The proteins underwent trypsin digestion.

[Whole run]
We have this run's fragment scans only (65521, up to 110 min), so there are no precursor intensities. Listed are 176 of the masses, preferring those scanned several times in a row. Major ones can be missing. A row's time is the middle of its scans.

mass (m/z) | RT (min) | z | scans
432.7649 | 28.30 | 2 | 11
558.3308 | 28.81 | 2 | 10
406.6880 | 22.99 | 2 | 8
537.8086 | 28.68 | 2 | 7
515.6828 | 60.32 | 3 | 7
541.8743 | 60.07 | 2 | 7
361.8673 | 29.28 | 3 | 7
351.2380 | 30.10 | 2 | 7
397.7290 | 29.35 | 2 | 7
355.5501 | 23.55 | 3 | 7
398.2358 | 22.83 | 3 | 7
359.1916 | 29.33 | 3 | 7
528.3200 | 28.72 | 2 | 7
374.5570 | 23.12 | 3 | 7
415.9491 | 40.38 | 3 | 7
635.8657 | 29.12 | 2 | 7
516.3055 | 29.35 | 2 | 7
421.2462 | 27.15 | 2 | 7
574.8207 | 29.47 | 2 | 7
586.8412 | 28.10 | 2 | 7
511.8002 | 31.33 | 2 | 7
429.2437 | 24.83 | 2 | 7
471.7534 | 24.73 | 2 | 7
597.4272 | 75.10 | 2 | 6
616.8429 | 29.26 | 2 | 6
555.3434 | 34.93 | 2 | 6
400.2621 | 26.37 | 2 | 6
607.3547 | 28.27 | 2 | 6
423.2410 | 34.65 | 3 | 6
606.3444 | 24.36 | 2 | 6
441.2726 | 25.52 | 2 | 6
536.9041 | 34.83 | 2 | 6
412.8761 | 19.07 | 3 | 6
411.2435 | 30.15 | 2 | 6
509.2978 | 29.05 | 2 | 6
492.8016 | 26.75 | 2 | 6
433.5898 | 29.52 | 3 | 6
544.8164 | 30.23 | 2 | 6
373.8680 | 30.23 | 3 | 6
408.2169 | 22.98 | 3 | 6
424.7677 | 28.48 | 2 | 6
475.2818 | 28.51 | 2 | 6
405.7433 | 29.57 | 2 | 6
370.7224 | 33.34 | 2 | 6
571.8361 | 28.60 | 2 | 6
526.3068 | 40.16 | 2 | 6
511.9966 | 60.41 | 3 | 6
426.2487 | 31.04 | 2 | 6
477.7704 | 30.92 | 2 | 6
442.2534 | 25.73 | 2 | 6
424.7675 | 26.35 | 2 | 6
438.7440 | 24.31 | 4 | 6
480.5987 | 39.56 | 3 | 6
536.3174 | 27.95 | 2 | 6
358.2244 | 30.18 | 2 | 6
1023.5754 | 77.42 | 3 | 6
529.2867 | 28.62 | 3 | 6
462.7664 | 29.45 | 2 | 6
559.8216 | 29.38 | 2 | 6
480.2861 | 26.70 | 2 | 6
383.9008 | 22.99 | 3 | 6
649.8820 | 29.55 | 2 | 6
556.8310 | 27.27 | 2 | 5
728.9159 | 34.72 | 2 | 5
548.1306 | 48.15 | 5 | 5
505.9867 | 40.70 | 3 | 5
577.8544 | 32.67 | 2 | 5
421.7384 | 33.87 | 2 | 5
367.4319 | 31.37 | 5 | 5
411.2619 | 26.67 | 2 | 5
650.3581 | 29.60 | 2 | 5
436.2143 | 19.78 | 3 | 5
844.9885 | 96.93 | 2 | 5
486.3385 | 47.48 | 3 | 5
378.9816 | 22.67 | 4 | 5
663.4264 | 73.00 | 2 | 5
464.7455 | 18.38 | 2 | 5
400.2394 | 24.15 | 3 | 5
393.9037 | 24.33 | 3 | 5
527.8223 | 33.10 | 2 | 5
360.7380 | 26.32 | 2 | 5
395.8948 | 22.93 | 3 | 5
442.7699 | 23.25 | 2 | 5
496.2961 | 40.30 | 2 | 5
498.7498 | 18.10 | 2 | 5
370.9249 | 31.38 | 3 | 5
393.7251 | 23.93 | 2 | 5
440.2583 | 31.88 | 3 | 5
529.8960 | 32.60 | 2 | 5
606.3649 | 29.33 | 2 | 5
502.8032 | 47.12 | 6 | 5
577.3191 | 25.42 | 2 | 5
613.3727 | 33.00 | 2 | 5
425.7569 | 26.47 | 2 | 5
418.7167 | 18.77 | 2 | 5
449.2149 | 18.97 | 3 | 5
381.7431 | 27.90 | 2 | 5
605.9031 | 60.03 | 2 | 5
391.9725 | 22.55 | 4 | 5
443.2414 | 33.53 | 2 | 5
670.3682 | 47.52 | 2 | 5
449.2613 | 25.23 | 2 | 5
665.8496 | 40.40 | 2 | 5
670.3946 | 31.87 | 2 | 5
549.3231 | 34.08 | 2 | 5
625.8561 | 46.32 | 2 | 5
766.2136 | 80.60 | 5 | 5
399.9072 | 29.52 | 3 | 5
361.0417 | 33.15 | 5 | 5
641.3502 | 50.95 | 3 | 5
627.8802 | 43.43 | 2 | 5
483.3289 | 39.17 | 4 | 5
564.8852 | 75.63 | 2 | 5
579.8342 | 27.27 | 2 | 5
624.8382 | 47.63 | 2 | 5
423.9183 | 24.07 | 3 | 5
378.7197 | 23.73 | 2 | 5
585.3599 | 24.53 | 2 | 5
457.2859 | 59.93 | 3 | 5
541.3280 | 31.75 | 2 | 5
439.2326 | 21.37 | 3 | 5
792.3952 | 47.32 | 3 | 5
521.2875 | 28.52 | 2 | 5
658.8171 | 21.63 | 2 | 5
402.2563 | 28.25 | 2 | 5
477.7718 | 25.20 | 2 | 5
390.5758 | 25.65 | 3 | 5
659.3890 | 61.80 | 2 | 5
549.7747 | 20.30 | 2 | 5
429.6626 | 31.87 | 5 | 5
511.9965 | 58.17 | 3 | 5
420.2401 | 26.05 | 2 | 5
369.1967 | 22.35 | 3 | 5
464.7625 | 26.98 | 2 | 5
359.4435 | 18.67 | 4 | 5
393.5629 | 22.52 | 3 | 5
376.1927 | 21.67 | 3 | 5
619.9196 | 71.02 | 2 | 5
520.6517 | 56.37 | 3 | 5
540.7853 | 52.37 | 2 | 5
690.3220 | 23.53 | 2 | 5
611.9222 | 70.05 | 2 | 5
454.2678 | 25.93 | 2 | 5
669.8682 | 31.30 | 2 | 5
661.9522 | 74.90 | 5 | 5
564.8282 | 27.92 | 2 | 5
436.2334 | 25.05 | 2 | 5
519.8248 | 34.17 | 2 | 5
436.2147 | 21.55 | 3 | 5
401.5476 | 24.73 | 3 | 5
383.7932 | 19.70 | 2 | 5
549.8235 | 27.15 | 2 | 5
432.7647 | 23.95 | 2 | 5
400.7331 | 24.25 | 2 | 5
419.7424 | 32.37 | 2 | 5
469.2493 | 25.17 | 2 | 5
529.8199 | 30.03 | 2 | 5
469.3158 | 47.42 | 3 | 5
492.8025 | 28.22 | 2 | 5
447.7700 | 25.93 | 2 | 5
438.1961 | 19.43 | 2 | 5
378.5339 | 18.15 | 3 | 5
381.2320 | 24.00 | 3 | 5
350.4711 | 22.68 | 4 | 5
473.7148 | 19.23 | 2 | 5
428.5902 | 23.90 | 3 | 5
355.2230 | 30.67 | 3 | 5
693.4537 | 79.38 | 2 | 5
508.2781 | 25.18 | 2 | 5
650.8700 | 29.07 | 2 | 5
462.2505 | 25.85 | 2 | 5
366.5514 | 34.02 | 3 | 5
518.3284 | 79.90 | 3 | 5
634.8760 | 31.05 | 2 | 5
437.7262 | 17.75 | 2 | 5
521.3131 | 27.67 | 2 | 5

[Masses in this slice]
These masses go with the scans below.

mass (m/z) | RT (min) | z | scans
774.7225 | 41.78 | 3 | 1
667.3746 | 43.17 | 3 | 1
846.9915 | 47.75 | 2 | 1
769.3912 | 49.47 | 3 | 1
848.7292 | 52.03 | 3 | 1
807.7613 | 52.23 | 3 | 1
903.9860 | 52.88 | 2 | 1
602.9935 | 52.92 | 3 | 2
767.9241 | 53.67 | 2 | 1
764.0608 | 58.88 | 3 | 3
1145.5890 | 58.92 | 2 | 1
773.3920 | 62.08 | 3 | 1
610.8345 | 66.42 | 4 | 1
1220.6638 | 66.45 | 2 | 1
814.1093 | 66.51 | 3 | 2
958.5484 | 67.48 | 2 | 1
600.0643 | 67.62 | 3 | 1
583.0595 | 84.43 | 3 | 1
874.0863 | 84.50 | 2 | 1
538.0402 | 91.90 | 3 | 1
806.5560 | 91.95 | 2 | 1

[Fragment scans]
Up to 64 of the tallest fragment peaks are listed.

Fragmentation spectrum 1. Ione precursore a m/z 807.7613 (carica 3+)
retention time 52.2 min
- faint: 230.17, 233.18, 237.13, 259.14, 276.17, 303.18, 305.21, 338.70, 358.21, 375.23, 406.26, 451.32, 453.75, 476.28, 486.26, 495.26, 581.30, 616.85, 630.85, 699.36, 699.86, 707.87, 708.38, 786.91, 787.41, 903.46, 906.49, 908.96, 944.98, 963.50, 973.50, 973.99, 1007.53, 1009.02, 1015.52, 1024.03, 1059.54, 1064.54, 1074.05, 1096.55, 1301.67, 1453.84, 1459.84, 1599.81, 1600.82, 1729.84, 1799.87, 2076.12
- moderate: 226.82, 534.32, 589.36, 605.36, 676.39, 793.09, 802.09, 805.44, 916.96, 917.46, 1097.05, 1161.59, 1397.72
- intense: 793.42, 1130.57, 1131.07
Best hit: [TMTpro]-TQAAETTPRPTMNELTVTR
Reliability: 99%
Ions assigned: 1161.59 -> y10, 917.46 -> b14++ 13C, 802.09 -> precursor-NH3+++, 805.44 -> b5, 1397.72 -> y12-NH3, 589.36 -> y5, 916.96 -> b14++, 605.36 -> b3, 676.39 -> b4, 534.32 -> b2, 708.38 -> y12++ 13C, 630.85 -> b9++, 1015.52 -> b16-NH3++, 707.87 -> y12++, 406.26 -> b1, 1024.03 -> b16++, 1064.54 -> y9, 259.14 -> y2-NH3, 1007.53 -> b7, 276.17 -> y2, 906.49 -> b6, 973.50 -> b15++, 699.86 -> y12-NH3++ 13C, 581.30 -> y10++, 908.96 -> y16++, 963.50 -> y8, 305.21 -> intact tag, 699.36 -> y12-NH3++, 375.23 -> y3, 786.91 -> b12-NH3++, 476.28 -> y4, 1600.82 -> y14-NH3 13C, 1599.81 -> y14-NH3, 358.21 -> y3-NH3

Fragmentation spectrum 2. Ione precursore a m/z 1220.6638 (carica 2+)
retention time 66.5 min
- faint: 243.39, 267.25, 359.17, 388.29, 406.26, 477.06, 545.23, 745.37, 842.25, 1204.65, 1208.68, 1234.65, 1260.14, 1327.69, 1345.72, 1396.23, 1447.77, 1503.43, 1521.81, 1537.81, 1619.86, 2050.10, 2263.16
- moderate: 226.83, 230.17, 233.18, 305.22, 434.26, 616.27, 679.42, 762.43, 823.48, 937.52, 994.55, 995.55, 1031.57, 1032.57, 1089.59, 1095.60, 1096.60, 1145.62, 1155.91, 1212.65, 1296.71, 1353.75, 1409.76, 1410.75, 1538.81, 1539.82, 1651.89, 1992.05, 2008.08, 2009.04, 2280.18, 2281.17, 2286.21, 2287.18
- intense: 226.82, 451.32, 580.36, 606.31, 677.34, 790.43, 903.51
Best hit: [TMTpro]-EGDALLQGGSLTGNGSVEK[TMTpro]
Reliability: 99%
Ions assigned: 606.31 -> b3, 790.43 -> b5, 451.32 -> y1, 677.34 -> b4, 903.51 -> b6, 580.36 -> y2, 434.26 -> b1, 1410.75 -> y12 13C, 1096.60 -> y8 13C, 1031.57 -> b7, 823.48 -> y5, 1095.60 -> y8, 994.55 -> y7, 1409.76 -> y12, 305.22 -> intact tag, 1539.82 -> y13 13C2, 762.43 -> a5, 1538.81 -> y13 13C, 937.52 -> y6, 1145.62 -> b9, 1537.81 -> y13, 1208.68 -> y9, 1345.72 -> b11, 406.26 -> a1

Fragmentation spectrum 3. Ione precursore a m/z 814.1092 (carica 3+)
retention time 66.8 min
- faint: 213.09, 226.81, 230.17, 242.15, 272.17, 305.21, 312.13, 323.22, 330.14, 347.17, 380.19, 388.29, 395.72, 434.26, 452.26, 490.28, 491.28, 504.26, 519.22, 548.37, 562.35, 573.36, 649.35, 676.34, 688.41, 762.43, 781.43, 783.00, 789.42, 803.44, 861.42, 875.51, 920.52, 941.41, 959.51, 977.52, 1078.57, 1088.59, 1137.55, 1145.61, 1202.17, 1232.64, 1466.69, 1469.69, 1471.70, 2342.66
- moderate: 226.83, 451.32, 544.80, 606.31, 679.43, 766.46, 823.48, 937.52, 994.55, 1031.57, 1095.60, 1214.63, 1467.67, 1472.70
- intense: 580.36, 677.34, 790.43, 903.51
The same neutral mass as scan 2, at another charge and at about the same time. Recurring here: scan 2's b7, b9, y1, y2, y5, y6, y7 and y8.
Best hit: [TMTpro]-EGDALLQGGSLTGNGSVEK[TMTpro]
Reliability: 99%
Ions assigned: 790.43 -> b5, 903.51 -> b6, 580.36 -> y2, 677.34 -> b4, 451.32 -> y1, 679.43 -> y3, 606.31 -> b3, 994.55 -> y7, 1031.57 -> b7, 823.48 -> y5, 1095.60 -> y8, 766.46 -> y4, 1214.63 -> b10-H2O, 937.52 -> y6, 305.21 -> intact tag, 1232.64 -> b10, 762.43 -> a5, 562.35 -> y2-H2O, 242.15 -> int. LQ, 434.26 -> b1, 1088.59 -> b8, 1078.57 -> y8-NH3, 875.51 -> a6, 649.35 -> a4, 1145.61 -> b9, 491.28 -> b2, 977.52 -> y7-NH3, 330.14 -> int. QGGS

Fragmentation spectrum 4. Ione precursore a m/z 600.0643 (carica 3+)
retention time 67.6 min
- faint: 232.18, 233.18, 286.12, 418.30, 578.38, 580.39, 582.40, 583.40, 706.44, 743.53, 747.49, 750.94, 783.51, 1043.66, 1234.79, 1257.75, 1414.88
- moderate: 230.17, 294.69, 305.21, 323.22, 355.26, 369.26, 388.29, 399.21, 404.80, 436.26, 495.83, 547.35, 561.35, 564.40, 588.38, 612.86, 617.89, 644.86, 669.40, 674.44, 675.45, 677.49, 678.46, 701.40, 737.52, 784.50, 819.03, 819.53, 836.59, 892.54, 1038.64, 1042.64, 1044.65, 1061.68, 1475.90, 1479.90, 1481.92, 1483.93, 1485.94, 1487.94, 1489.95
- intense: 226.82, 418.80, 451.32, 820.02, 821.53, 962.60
Best hit: [TMTpro]-K[TMTpro]VPGMLIK[TMTpro]
Reliability: 99%
Ions assigned: 451.32 -> y1, 962.60 -> y6, 418.80 -> b2++, 564.40 -> y2, 617.89 -> b6++, 369.26 -> b1++, 561.35 -> b5++, 737.52 -> b1, 674.44 -> b7++, 1044.65 -> y7-NH3, 305.21 -> intact tag, 1061.68 -> y7, 836.59 -> b2, 495.83 -> b4++, 677.49 -> y3, 399.21 -> int. PGML, 1234.79 -> b6, 286.12 -> int. PGM

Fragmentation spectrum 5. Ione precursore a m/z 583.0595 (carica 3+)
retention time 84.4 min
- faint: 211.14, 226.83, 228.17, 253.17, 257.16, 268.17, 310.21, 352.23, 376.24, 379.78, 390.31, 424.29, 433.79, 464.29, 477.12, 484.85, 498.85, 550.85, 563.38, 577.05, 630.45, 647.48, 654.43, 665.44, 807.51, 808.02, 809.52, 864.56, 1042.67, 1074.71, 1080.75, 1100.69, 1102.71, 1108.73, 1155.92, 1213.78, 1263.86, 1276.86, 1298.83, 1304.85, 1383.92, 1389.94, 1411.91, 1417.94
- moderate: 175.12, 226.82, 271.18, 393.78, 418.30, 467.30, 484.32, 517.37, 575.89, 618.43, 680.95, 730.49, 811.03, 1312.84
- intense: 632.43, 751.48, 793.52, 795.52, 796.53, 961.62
Best hit: [TMTpro]-IVIRPLPGLPVIR
Reliability: 99%
Ions assigned: 961.62 -> y9, 751.48 -> y7, 632.43 -> b9++, 730.49 -> b11++, 175.12 -> y1, 393.78 -> b4++, 517.37 -> b2, 575.89 -> b8++, 680.95 -> b10++, 418.30 -> b1, 484.32 -> y4, 467.30 -> y4-NH3, 271.18 -> y2-NH3, 1312.84 -> y12-NH3, 1100.69 -> y10-NH3, 630.45 -> b3, 1213.78 -> y11-NH3, 376.24 -> y7++, 433.79 -> b5-NH3++, 654.43 -> y6, 665.44 -> y12++, 550.85 -> y10-NH3++, 498.85 -> b6++, 268.17 -> int. LPG, 390.31 -> a1, 310.21 -> int. LPV, 864.56 -> y8, 577.05 -> precursor-H2O+++, 464.29 -> int. PGLPV, 211.14 -> int. PL

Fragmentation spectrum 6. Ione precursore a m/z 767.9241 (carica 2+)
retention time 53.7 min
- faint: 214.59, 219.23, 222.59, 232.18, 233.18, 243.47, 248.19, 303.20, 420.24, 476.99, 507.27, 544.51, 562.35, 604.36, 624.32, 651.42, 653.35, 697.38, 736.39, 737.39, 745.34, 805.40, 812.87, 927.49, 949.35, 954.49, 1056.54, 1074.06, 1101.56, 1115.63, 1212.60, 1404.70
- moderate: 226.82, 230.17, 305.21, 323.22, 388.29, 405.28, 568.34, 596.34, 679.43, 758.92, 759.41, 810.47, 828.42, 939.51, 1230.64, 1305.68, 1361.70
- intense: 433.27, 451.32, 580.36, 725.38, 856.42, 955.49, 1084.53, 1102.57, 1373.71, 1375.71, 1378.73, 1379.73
Best hit: [TMTpro]-QYEMVEK[TMTpro]
Reliability: 99%
Ions assigned: 433.27 -> b1, 856.42 -> b4, 955.49 -> b5, 725.38 -> b3, 580.36 -> y2, 451.32 -> y1, 1084.53 -> b6, 1102.57 -> y6, 810.47 -> y4, 679.43 -> y3, 939.51 -> y5, 305.21 -> intact tag, 596.34 -> b2, 405.28 -> a1, 568.34 -> a2, 759.41 -> precursor-NH3++, 758.92 -> precursor-H2O++, 828.42 -> a4, 927.49 -> a5, 562.35 -> y2-H2O, 697.38 -> a3

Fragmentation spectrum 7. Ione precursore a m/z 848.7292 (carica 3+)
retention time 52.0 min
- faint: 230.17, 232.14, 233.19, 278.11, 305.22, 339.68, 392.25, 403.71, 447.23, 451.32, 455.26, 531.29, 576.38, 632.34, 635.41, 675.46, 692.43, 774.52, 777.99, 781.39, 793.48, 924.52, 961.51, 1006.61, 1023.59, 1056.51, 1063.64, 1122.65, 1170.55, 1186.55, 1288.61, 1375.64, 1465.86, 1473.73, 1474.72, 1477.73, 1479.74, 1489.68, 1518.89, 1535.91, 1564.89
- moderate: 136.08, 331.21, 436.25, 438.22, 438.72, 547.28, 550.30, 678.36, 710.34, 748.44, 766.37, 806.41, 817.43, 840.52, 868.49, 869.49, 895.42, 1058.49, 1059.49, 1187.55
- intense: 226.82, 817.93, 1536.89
Best hit: [TMTpro]-MNQQSYNSTQYNAYSEVGR
Reliability: 99%
Ions assigned: 895.42 -> y8, 436.25 -> b1, 1059.49 -> y9 13C, 1058.49 -> y9, 678.36 -> b3, 806.41 -> b4, 547.28 -> y5, 136.08 -> immonium Y, 710.34 -> y6, 550.30 -> b2, 331.21 -> y3, 781.39 -> y7, 1170.55 -> b7, 1186.55 -> y10, 232.14 -> y2, 1056.51 -> b6, 305.22 -> intact tag

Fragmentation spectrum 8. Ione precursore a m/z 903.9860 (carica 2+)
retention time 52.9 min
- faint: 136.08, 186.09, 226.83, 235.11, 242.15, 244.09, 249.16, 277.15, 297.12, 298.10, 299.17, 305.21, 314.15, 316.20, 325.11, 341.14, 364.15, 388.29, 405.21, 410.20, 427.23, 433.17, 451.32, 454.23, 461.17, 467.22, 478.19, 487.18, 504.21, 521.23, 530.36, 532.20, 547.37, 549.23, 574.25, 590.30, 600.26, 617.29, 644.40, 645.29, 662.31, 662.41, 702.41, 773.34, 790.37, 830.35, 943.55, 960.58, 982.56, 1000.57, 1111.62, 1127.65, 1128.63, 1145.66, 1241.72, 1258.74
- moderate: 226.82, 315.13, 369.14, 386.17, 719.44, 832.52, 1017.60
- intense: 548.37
Best hit: ANEAYLQGQLGNPK[TMTpro]
Reliability: 98%
Ions assigned: 548.37 -> y2, 719.44 -> y4, 1017.60 -> y7, 832.52 -> y5, 315.13 -> b3, 369.14 -> b4-NH3, 386.17 -> b4, 451.32 -> y1, 662.41 -> y3, 549.23 -> b5, 1145.66 -> y8, 186.09 -> b2, 1128.63 -> y8-NH3, 1000.57 -> y7-NH3, 297.12 -> b3-H2O, 532.20 -> b5-NH3, 244.09 -> int. NE, 298.10 -> b3-NH3, 662.31 -> b6, 645.29 -> b6-NH3, 960.58 -> y6, 521.23 -> a5, 1258.74 -> y9, 364.15 -> int. EAY, 943.55 -> y6-NH3, 305.21 -> intact tag, 405.21 -> int. YLQ, 235.11 -> int. AY, 478.19 -> int. NEAY, 242.15 -> int. LQ, 299.17 -> int. LQG, 136.08 -> immonium Y, 314.15 -> int. QGQ, 702.41 -> y4-NH3, 427.23 -> int. LQGQ, 249.16 -> int. YL-CO, 277.15 -> int. YL, 773.34 -> b7-NH3, 790.37 -> b7, 1241.72 -> y9-NH3, 530.36 -> y2-H2O, 644.40 -> y3-H2O

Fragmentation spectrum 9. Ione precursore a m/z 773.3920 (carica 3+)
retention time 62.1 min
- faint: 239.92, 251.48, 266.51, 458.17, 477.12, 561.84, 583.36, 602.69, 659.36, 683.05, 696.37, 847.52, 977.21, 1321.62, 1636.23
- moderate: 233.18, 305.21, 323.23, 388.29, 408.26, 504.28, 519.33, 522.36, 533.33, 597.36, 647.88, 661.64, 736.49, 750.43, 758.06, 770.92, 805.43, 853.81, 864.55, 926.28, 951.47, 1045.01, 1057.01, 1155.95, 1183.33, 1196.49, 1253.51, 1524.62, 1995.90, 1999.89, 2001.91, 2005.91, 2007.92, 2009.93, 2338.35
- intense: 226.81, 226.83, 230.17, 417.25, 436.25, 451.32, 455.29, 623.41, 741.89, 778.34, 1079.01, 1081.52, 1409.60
Best hit: [TMTpro]-GK[TMTpro]DGVGATMDS[Formyl]MDLER
Reliability: 85%
Other possibilities: something else (prob. 15%)
Ions assigned: 1409.60 -> y13, 417.25 -> y3, 778.34 -> y6, 455.29 -> b3++, 305.21 -> intact tag, 951.47 -> b13++, 1253.51 -> y11, 533.33 -> b5++, 647.88 -> b8++, 770.92 -> b10++, 597.36 -> b7++, 1196.49 -> y10, 1524.62 -> y14, 561.84 -> b6++

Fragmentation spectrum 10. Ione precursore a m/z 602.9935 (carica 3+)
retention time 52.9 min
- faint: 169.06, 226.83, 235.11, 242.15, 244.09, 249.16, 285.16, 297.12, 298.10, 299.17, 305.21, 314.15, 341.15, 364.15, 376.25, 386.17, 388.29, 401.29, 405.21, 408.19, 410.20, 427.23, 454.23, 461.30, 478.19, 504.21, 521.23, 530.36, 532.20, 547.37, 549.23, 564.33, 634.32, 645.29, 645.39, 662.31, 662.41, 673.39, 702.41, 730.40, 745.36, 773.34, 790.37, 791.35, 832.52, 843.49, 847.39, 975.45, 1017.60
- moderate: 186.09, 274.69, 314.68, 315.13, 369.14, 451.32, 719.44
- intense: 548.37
The same neutral mass as scan 8, at another charge and at about the same time. Recurring here: that scan's b6, b7, y1, y2, y3, y4, y5 and y7.
Best hit: ANEAYLQGQLGNPK[TMTpro]
Reliability: 99%
Ions assigned: 548.37 -> y2, 274.69 -> y2++, 451.32 -> y1, 186.09 -> b2, 315.13 -> b3, 719.44 -> y4, 369.14 -> b4-NH3, 297.12 -> b3-H2O, 169.06 -> b2-NH3, 298.10 -> b3-NH3, 386.17 -> b4, 314.15 -> int. QGQ, 662.41 -> y3, 549.23 -> b5, 242.15 -> int. LQ, 532.20 -> b5-NH3, 427.23 -> int. LQGQ, 244.09 -> int. NE, 832.52 -> y5, 305.21 -> intact tag, 299.17 -> int. LQG, 662.31 -> b6, 285.16 -> int. LGN, 405.21 -> int. YLQ, 235.11 -> int. AY, 521.23 -> a5, 645.29 -> b6-NH3, 364.15 -> int. EAY, 702.41 -> y4-NH3, 478.19 -> int. NEAY, 790.37 -> b7, 1017.60 -> y7, 847.39 -> b8, 975.45 -> b9, 634.32 -> a6, 530.36 -> y2-H2O, 645.39 -> y3-NH3, 773.34 -> b7-NH3

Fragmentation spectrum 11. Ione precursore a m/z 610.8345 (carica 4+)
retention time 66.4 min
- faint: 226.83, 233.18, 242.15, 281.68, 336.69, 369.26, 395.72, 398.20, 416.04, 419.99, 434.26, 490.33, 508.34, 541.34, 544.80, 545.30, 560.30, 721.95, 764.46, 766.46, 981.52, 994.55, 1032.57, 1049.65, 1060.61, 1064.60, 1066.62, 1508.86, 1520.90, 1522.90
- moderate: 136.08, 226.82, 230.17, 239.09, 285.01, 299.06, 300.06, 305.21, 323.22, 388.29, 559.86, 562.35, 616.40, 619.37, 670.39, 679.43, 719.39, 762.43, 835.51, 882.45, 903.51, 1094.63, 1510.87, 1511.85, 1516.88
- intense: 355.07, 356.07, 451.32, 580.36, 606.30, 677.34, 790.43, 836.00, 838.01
Same neutral mass as scan 3, in a different charge state and at about the same time. Recurring here: that scan's b4, b5, b6, y1, y2, y3, y4 and y7.
Best hit: [TMTpro]-EGDALLQGGSLTGNGSVEK[TMTpro]
Reliability: 99%
Ions assigned: 790.43 -> b5, 677.34 -> b4, 580.36 -> y2, 451.32 -> y1, 606.30 -> b3, 679.43 -> y3, 903.51 -> b6, 305.21 -> intact tag, 562.35 -> y2-H2O, 762.43 -> a5, 434.26 -> b1, 766.46 -> y4, 994.55 -> y7, 281.68 -> y2-H2O++

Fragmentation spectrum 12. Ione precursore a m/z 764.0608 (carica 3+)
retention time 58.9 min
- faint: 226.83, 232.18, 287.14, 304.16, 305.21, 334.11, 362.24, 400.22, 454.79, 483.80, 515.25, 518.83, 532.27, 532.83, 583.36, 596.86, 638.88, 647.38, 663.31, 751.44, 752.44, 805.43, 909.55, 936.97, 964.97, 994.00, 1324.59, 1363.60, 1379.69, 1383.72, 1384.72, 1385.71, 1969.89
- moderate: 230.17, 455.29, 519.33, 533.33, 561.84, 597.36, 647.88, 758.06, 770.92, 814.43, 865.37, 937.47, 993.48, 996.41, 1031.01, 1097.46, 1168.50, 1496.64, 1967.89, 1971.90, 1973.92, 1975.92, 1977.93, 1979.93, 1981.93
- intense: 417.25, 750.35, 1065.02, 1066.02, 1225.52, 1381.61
Against scan 9, this peptide measures about 27.99 Da lighter. Shared peaks include scan 9's b3++, b5++, b6++, b7++, b8++, b10++ and y3. Shifted by that mass, divided by the ion's charge: scan 9's b13++ to 937.47, y6 to 750.35, y10 to 1168.50, y11 to 1225.52, y13 to 1381.61.
Best hit: [TMTpro]-GK[TMTpro]DGVGATMDSMDLER
Reliability: 99%
Ions assigned: 750.35 -> y6, 1381.61 -> y13, 417.25 -> y3, 1225.52 -> y11, 455.29 -> b3++, 937.47 -> b13++, 770.92 -> b10++, 533.33 -> b5++, 597.36 -> b7++, 1097.46 -> y9, 647.88 -> b8++, 865.37 -> y7, 561.84 -> b6++, 996.41 -> y8, 1496.64 -> y14, 758.06 -> precursor-H2O+++, 814.43 -> b11++, 1168.50 -> y10, 483.80 -> b4++, 532.27 -> y4, 1324.59 -> y12, 305.21 -> intact tag, 805.43 -> b11-H2O++, 638.88 -> b8-H2O++, 964.97 -> y15++, 663.31 -> y5, 362.24 -> b1, 334.11 -> int. MDS, 287.14 -> y2-NH3, 1363.60 -> y13-H2O, 400.22 -> y3-NH3, 304.16 -> y2, 515.25 -> y4-NH3

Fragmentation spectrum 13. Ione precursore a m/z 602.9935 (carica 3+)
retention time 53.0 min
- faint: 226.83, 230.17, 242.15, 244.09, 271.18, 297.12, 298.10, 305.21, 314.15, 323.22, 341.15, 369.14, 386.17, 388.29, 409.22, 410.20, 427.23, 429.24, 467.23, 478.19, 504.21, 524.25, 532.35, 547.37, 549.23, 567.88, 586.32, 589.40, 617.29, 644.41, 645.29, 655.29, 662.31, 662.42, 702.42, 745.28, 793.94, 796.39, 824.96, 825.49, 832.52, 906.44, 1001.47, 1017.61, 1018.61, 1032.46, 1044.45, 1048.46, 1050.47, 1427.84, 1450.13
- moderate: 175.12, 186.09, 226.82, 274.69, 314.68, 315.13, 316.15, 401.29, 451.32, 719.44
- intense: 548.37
Same precursor as scan 10 and at about the same time. The peaks in common include that scan's b5, b6, y1, y2, y2++, y3, y4 and y5.
Best hit: ANEAYLQGQLGNPK[TMTpro]
Reliability: 99%
Ions assigned: 548.37 -> y2, 274.69 -> y2++, 451.32 -> y1, 186.09 -> b2, 315.13 -> b3, 719.44 -> y4, 297.12 -> b3-H2O, 386.17 -> b4, 305.21 -> intact tag, 369.14 -> b4-NH3, 298.10 -> b3-NH3, 314.15 -> int. QGQ, 242.15 -> int. LQ, 549.23 -> b5, 662.42 -> y3, 244.09 -> int. NE, 427.23 -> int. LQGQ, 662.31 -> b6, 832.52 -> y5, 645.29 -> b6-NH3, 478.19 -> int. NEAY, 702.42 -> y4-NH3, 644.41 -> y3-H2O

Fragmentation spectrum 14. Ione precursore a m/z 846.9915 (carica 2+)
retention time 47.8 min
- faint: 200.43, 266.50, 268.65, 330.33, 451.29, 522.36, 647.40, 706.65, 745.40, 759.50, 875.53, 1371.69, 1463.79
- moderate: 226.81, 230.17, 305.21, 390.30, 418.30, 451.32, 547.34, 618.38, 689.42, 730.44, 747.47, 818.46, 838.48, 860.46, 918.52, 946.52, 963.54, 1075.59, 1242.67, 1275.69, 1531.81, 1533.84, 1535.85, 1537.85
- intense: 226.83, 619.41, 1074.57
Best hit: [TMTpro]-IEAAEQQPAK[TMTpro]
Reliability: 99%
Ions assigned: 619.41 -> y3, 1074.57 -> b7, 946.52 -> b6, 451.32 -> y1, 418.30 -> b1, 818.46 -> b5, 689.42 -> b4, 730.44 -> y4-NH3, 390.30 -> a1, 547.34 -> b2, 618.38 -> b3, 747.47 -> y4, 305.21 -> intact tag, 838.48 -> precursor-NH3++, 1275.69 -> y9, 1242.67 -> b9, 918.52 -> a6, 875.53 -> y5, 522.36 -> y2

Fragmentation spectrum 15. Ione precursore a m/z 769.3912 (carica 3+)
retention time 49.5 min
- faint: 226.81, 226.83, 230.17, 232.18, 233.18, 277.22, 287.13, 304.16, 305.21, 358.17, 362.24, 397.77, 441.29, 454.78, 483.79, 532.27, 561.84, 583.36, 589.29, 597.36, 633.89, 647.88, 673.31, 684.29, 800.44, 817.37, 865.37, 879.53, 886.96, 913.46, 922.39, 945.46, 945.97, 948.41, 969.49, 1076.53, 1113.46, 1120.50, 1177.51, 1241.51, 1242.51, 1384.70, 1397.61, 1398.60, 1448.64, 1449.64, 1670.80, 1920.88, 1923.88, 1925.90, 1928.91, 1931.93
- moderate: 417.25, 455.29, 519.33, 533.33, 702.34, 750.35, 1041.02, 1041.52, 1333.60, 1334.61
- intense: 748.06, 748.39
Relative to scan 12, the neutral mass is about 15.99 Da heavier. Shared peaks include scan 12's b6++, b7++, b8++, y2, y3, y4, y6 and y7. Moved by the same mass, divided by the ion's charge: that scan's b13++ to 945.46, y9 to 1113.46, y11 to 1241.51, y13 to 1397.61.
Best hit: [TMTpro]-GK[TMTpro]DGVGATM[Oxidation]DSMDLER
Reliability: 99%
Ions assigned: 748.39 -> precursor-CH4SO+++ 13C, 748.06 -> precursor-CH4SO+++, 417.25 -> y3, 455.29 -> b3++, 750.35 -> y6, 1334.61 -> y13-CH4SO 13C, 1333.60 -> y13-CH4SO, 533.33 -> b5++, 1177.51 -> y11-CH4SO, 597.36 -> b7++, 561.84 -> b6++, 647.88 -> b8++, 1398.60 -> y13 13C, 483.79 -> b4++, 945.97 -> b13++ 13C, 1397.61 -> y13, 532.27 -> y4, 945.46 -> b13++, 948.41 -> y8-CH4SO, 305.21 -> intact tag, 304.16 -> y2, 362.24 -> b1, 287.13 -> y2-NH3, 1242.51 -> y11 13C, 1120.50 -> y10-CH4SO, 865.37 -> y7, 1241.51 -> y11, 1449.64 -> y14-CH4SO 13C, 1113.46 -> y9, 1448.64 -> y14-CH4SO, 397.77 -> b2++

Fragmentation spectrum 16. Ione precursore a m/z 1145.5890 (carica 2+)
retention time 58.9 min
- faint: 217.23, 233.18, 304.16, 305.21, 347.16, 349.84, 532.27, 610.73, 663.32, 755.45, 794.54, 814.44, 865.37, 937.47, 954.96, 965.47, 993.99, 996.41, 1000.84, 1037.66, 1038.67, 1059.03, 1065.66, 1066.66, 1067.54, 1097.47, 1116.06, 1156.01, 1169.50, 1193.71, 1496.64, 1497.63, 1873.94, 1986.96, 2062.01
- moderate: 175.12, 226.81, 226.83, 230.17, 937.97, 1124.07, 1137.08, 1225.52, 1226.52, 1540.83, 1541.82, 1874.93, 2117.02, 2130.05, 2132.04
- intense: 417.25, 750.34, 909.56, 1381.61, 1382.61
Same neutral mass as scan 12, at another charge and at about the same time. Recurring here: scan 12's y5, y6, y7, y8, y9, y11, y13 and y14.
Best hit: [TMTpro]-GK[TMTpro]DGVGATMDSMDLER
Reliability: 99%
Ions assigned: 750.34 -> y6, 1382.61 -> y13 13C, 417.25 -> y3, 1381.61 -> y13, 909.56 -> b3, 1137.08 -> precursor-NH3++, 175.12 -> y1, 1541.82 -> b10 13C, 1226.52 -> y11 13C, 1225.52 -> y11, 1540.83 -> b10, 794.54 -> b2, 304.16 -> y2, 1066.66 -> b5 13C, 1065.66 -> b5, 1873.94 -> b13, 1097.47 -> y9, 532.27 -> y4, 865.37 -> y7, 1193.71 -> b7, 305.21 -> intact tag, 1037.66 -> a5, 937.47 -> b13++, 1497.63 -> y14 13C, 996.41 -> y8, 1496.64 -> y14, 814.44 -> b11++, 663.32 -> y5

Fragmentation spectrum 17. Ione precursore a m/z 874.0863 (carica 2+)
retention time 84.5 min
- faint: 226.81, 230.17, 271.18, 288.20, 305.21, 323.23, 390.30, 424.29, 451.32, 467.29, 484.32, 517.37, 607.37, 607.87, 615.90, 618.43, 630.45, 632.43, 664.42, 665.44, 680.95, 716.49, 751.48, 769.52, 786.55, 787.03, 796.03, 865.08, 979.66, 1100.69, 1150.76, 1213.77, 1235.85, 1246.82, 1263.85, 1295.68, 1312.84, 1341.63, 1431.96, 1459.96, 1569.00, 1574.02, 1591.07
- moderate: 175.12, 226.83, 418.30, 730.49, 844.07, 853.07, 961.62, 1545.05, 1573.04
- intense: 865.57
Same neutral mass as scan 5, in a different charge state and at about the same time. Recurring here: scan 5's b9++, b10++, b11++, y1, y4, y7, y9 and y12++.
Best hit: [TMTpro]-IVIRPLPGLPVIR
Reliability: 99%
Ions assigned: 865.57 -> precursor-NH3++, 175.12 -> y1, 961.62 -> y9, 1545.05 -> a12, 730.49 -> b11++, 1573.04 -> b12, 418.30 -> b1, 787.03 -> b12++, 786.55 -> b4, 865.08 -> precursor-H2O++, 1263.85 -> b9, 1235.85 -> a9, 1312.84 -> y12-NH3, 517.37 -> b2, 769.52 -> b4-NH3, 484.32 -> y4, 680.95 -> b10++, 751.48 -> y7, 1213.77 -> y11-NH3, 630.45 -> b3, 632.43 -> b9++, 305.21 -> intact tag, 1459.96 -> b11, 390.30 -> a1, 467.29 -> y4-NH3, 979.66 -> b6-NH3, 1431.96 -> a11, 271.18 -> y2-NH3, 1100.69 -> y10-NH3, 615.90 -> y11++, 665.44 -> y12++, 288.20 -> y2, 1246.82 -> b9-NH3, 1150.76 -> b8

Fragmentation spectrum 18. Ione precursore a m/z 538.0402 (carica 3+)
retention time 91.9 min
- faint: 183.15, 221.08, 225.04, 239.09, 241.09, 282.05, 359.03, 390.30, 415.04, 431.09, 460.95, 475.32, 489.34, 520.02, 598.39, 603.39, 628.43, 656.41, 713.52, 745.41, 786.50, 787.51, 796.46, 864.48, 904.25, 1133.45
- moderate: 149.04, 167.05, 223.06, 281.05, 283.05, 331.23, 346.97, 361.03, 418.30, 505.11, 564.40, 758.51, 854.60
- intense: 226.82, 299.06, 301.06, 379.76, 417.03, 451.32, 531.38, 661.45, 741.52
Best hit: [TMTpro]-LLPILPPLK[TMTpro]
Reliability: 99%
Ions assigned: 531.38 -> b2, 379.76 -> y4++, 741.52 -> b4, 451.32 -> y1, 661.45 -> y3, 331.23 -> y3++, 418.30 -> b1, 758.51 -> y4, 564.40 -> y2, 854.60 -> b5, 713.52 -> a4, 390.30 -> a1, 628.43 -> b3

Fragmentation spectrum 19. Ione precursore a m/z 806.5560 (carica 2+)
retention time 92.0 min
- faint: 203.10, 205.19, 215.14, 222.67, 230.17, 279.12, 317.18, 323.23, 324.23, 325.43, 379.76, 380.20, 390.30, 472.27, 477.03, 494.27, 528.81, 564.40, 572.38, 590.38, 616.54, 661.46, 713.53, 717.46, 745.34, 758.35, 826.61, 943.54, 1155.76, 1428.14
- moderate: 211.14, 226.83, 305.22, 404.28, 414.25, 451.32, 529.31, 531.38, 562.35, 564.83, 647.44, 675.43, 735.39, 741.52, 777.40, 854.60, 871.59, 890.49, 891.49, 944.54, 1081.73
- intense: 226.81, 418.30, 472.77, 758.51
Same neutral mass as scan 18, in a different charge state and at about the same time. Recurring here: scan 18's b2, b4, b5, y1, y2, y3, y4 and y4++.
Best hit: [TMTpro]-LLPILPPLK[TMTpro]
Reliability: 99%
Ions assigned: 758.51 -> y4, 418.30 -> b1, 531.38 -> b2, 451.32 -> y1, 741.52 -> b4, 854.60 -> b5, 871.59 -> y5, 305.22 -> intact tag, 1081.73 -> y7, 390.30 -> a1, 661.46 -> y3, 713.53 -> a4, 324.23 -> int. LPI, 826.61 -> a5, 379.76 -> y4++, 564.40 -> y2

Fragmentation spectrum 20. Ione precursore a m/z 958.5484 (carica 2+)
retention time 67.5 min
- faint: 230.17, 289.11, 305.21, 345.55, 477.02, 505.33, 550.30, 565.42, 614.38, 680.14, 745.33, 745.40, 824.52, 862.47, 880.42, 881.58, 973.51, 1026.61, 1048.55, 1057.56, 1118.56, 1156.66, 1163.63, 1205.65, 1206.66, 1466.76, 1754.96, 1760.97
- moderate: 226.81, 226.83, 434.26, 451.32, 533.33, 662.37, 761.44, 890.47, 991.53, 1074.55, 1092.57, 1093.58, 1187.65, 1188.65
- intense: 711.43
Best hit: [TMTpro]-EVEVETTIPYK[TMTpro]
Reliability: 99%
Ions assigned: 711.43 -> y3, 662.37 -> b3, 451.32 -> y1, 434.26 -> b1, 1074.55 -> b7-H2O, 761.44 -> b4, 890.47 -> b5, 1187.65 -> b8-H2O, 533.33 -> b2, 1093.58 -> b7 13C, 1092.57 -> b7, 991.53 -> b6, 824.52 -> y4, 973.51 -> b6-H2O, 1206.66 -> b8 13C, 614.38 -> y2, 505.33 -> a2, 1026.61 -> y6, 305.21 -> intact tag, 1205.65 -> b8

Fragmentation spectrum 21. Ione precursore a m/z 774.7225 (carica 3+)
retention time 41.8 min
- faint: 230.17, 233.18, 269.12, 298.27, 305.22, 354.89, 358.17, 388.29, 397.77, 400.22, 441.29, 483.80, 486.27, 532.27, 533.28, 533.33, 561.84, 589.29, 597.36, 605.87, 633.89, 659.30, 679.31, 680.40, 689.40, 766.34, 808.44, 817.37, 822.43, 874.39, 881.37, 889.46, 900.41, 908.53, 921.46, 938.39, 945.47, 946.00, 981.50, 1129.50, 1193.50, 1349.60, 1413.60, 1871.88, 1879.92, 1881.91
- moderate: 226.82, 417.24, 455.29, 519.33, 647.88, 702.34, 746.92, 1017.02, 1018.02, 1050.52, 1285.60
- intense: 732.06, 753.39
Compared with scan 15, this peptide measures about 15.99 Da heavier. Recurring here: that scan's b3++, b4++, b5++, b6++, b7++, b8++, y3 and y4. Moved by the same mass: that scan's y6 to 766.34, y7 to 881.37, y13 to 1413.60.
Best hit: [TMTpro]-GK[TMTpro]DGVGATM[Oxidation]DSM[Oxidation]DLER
Reliability: 99%
Ions assigned: 753.39 -> precursor-CH4SO+++, 455.29 -> b3++, 417.24 -> y3, 702.34 -> y6-CH4SO, 647.88 -> b8++, 533.33 -> b5++, 597.36 -> b7++, 1349.60 -> y13-CH4SO, 766.34 -> y6, 561.84 -> b6++, 483.80 -> b4++, 817.37 -> y7-CH4SO, 397.77 -> b2++, 532.27 -> y4, 305.22 -> intact tag, 679.31 -> y5, 881.37 -> y7, 1413.60 -> y13, 822.43 -> b11++, 400.22 -> y3-NH3

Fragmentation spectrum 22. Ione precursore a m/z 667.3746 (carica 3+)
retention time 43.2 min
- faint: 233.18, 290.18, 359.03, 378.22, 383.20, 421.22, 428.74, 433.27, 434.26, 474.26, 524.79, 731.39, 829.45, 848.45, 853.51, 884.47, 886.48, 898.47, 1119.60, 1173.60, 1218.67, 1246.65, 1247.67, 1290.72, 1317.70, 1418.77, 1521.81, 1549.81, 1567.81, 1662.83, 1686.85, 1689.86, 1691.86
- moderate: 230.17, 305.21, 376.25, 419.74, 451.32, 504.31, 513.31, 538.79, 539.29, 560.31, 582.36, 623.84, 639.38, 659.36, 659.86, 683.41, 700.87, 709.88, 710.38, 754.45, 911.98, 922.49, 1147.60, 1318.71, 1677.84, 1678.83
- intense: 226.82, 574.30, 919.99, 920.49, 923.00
Best hit: [TMTpro]-ERQQETAVATMK[TMTpro]
Reliability: 99%
Ions assigned: 574.30 -> b7++, 451.32 -> y1, 623.84 -> b8++, 754.45 -> y4, 683.41 -> y3, 582.36 -> y2, 513.31 -> y7++, 710.38 -> b10++ 13C, 659.36 -> b9++, 700.87 -> b10-H2O++, 539.29 -> b6++ 13C, 538.79 -> b6++, 1318.71 -> b9 13C, 305.21 -> intact tag, 709.88 -> b10++, 1147.60 -> b7, 1317.70 -> b9, 1119.60 -> a7, 1218.67 -> a8, 1247.67 -> b8 13C, 434.26 -> b1, 853.51 -> y5, 1246.65 -> b8, 1521.81 -> a11, 1418.77 -> b10, 1549.81 -> b11, 829.45 -> b4-NH3

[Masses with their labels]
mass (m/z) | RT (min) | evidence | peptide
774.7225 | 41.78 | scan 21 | [TMTpro]-GK[TMTpro]DGVGATM[Oxidation]DSM[Oxidation]DLER
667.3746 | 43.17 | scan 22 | [TMTpro]-ERQQETAVATMK[TMTpro]
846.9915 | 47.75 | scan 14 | [TMTpro]-IEAAEQQPAK[TMTpro]
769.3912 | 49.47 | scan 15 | [TMTpro]-GK[TMTpro]DGVGATM[Oxidation]DSMDLER
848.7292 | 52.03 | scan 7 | [TMTpro]-MNQQSYNSTQYNAYSEVGR
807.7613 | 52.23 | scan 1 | [TMTpro]-TQAAETTPRPTMNELTVTR
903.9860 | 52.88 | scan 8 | ANEAYLQGQLGNPK[TMTpro]
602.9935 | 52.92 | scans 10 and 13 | ANEAYLQGQLGNPK[TMTpro]
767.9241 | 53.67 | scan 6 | [TMTpro]-QYEMVEK[TMTpro]
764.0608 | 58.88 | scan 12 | [TMTpro]-GK[TMTpro]DGVGATMDSMDLER
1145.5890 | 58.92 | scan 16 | [TMTpro]-GK[TMTpro]DGVGATMDSMDLER
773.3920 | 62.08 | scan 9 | [TMTpro]-GK[TMTpro]DGVGATMDS[Formyl]MDLER
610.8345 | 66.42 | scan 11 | [TMTpro]-EGDALLQGGSLTGNGSVEK[TMTpro]
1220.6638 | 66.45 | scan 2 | [TMTpro]-EGDALLQGGSLTGNGSVEK[TMTpro]
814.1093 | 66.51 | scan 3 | [TMTpro]-EGDALLQGGSLTGNGSVEK[TMTpro]
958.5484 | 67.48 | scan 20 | [TMTpro]-EVEVETTIPYK[TMTpro]
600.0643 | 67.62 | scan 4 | [TMTpro]-K[TMTpro]VPGMLIK[TMTpro]
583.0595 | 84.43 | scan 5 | [TMTpro]-IVIRPLPGLPVIR
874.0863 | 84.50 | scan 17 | [TMTpro]-IVIRPLPGLPVIR
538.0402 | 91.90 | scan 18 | [TMTpro]-LLPILPPLK[TMTpro]
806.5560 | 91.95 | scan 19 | [TMTpro]-LLPILPPLK[TMTpro]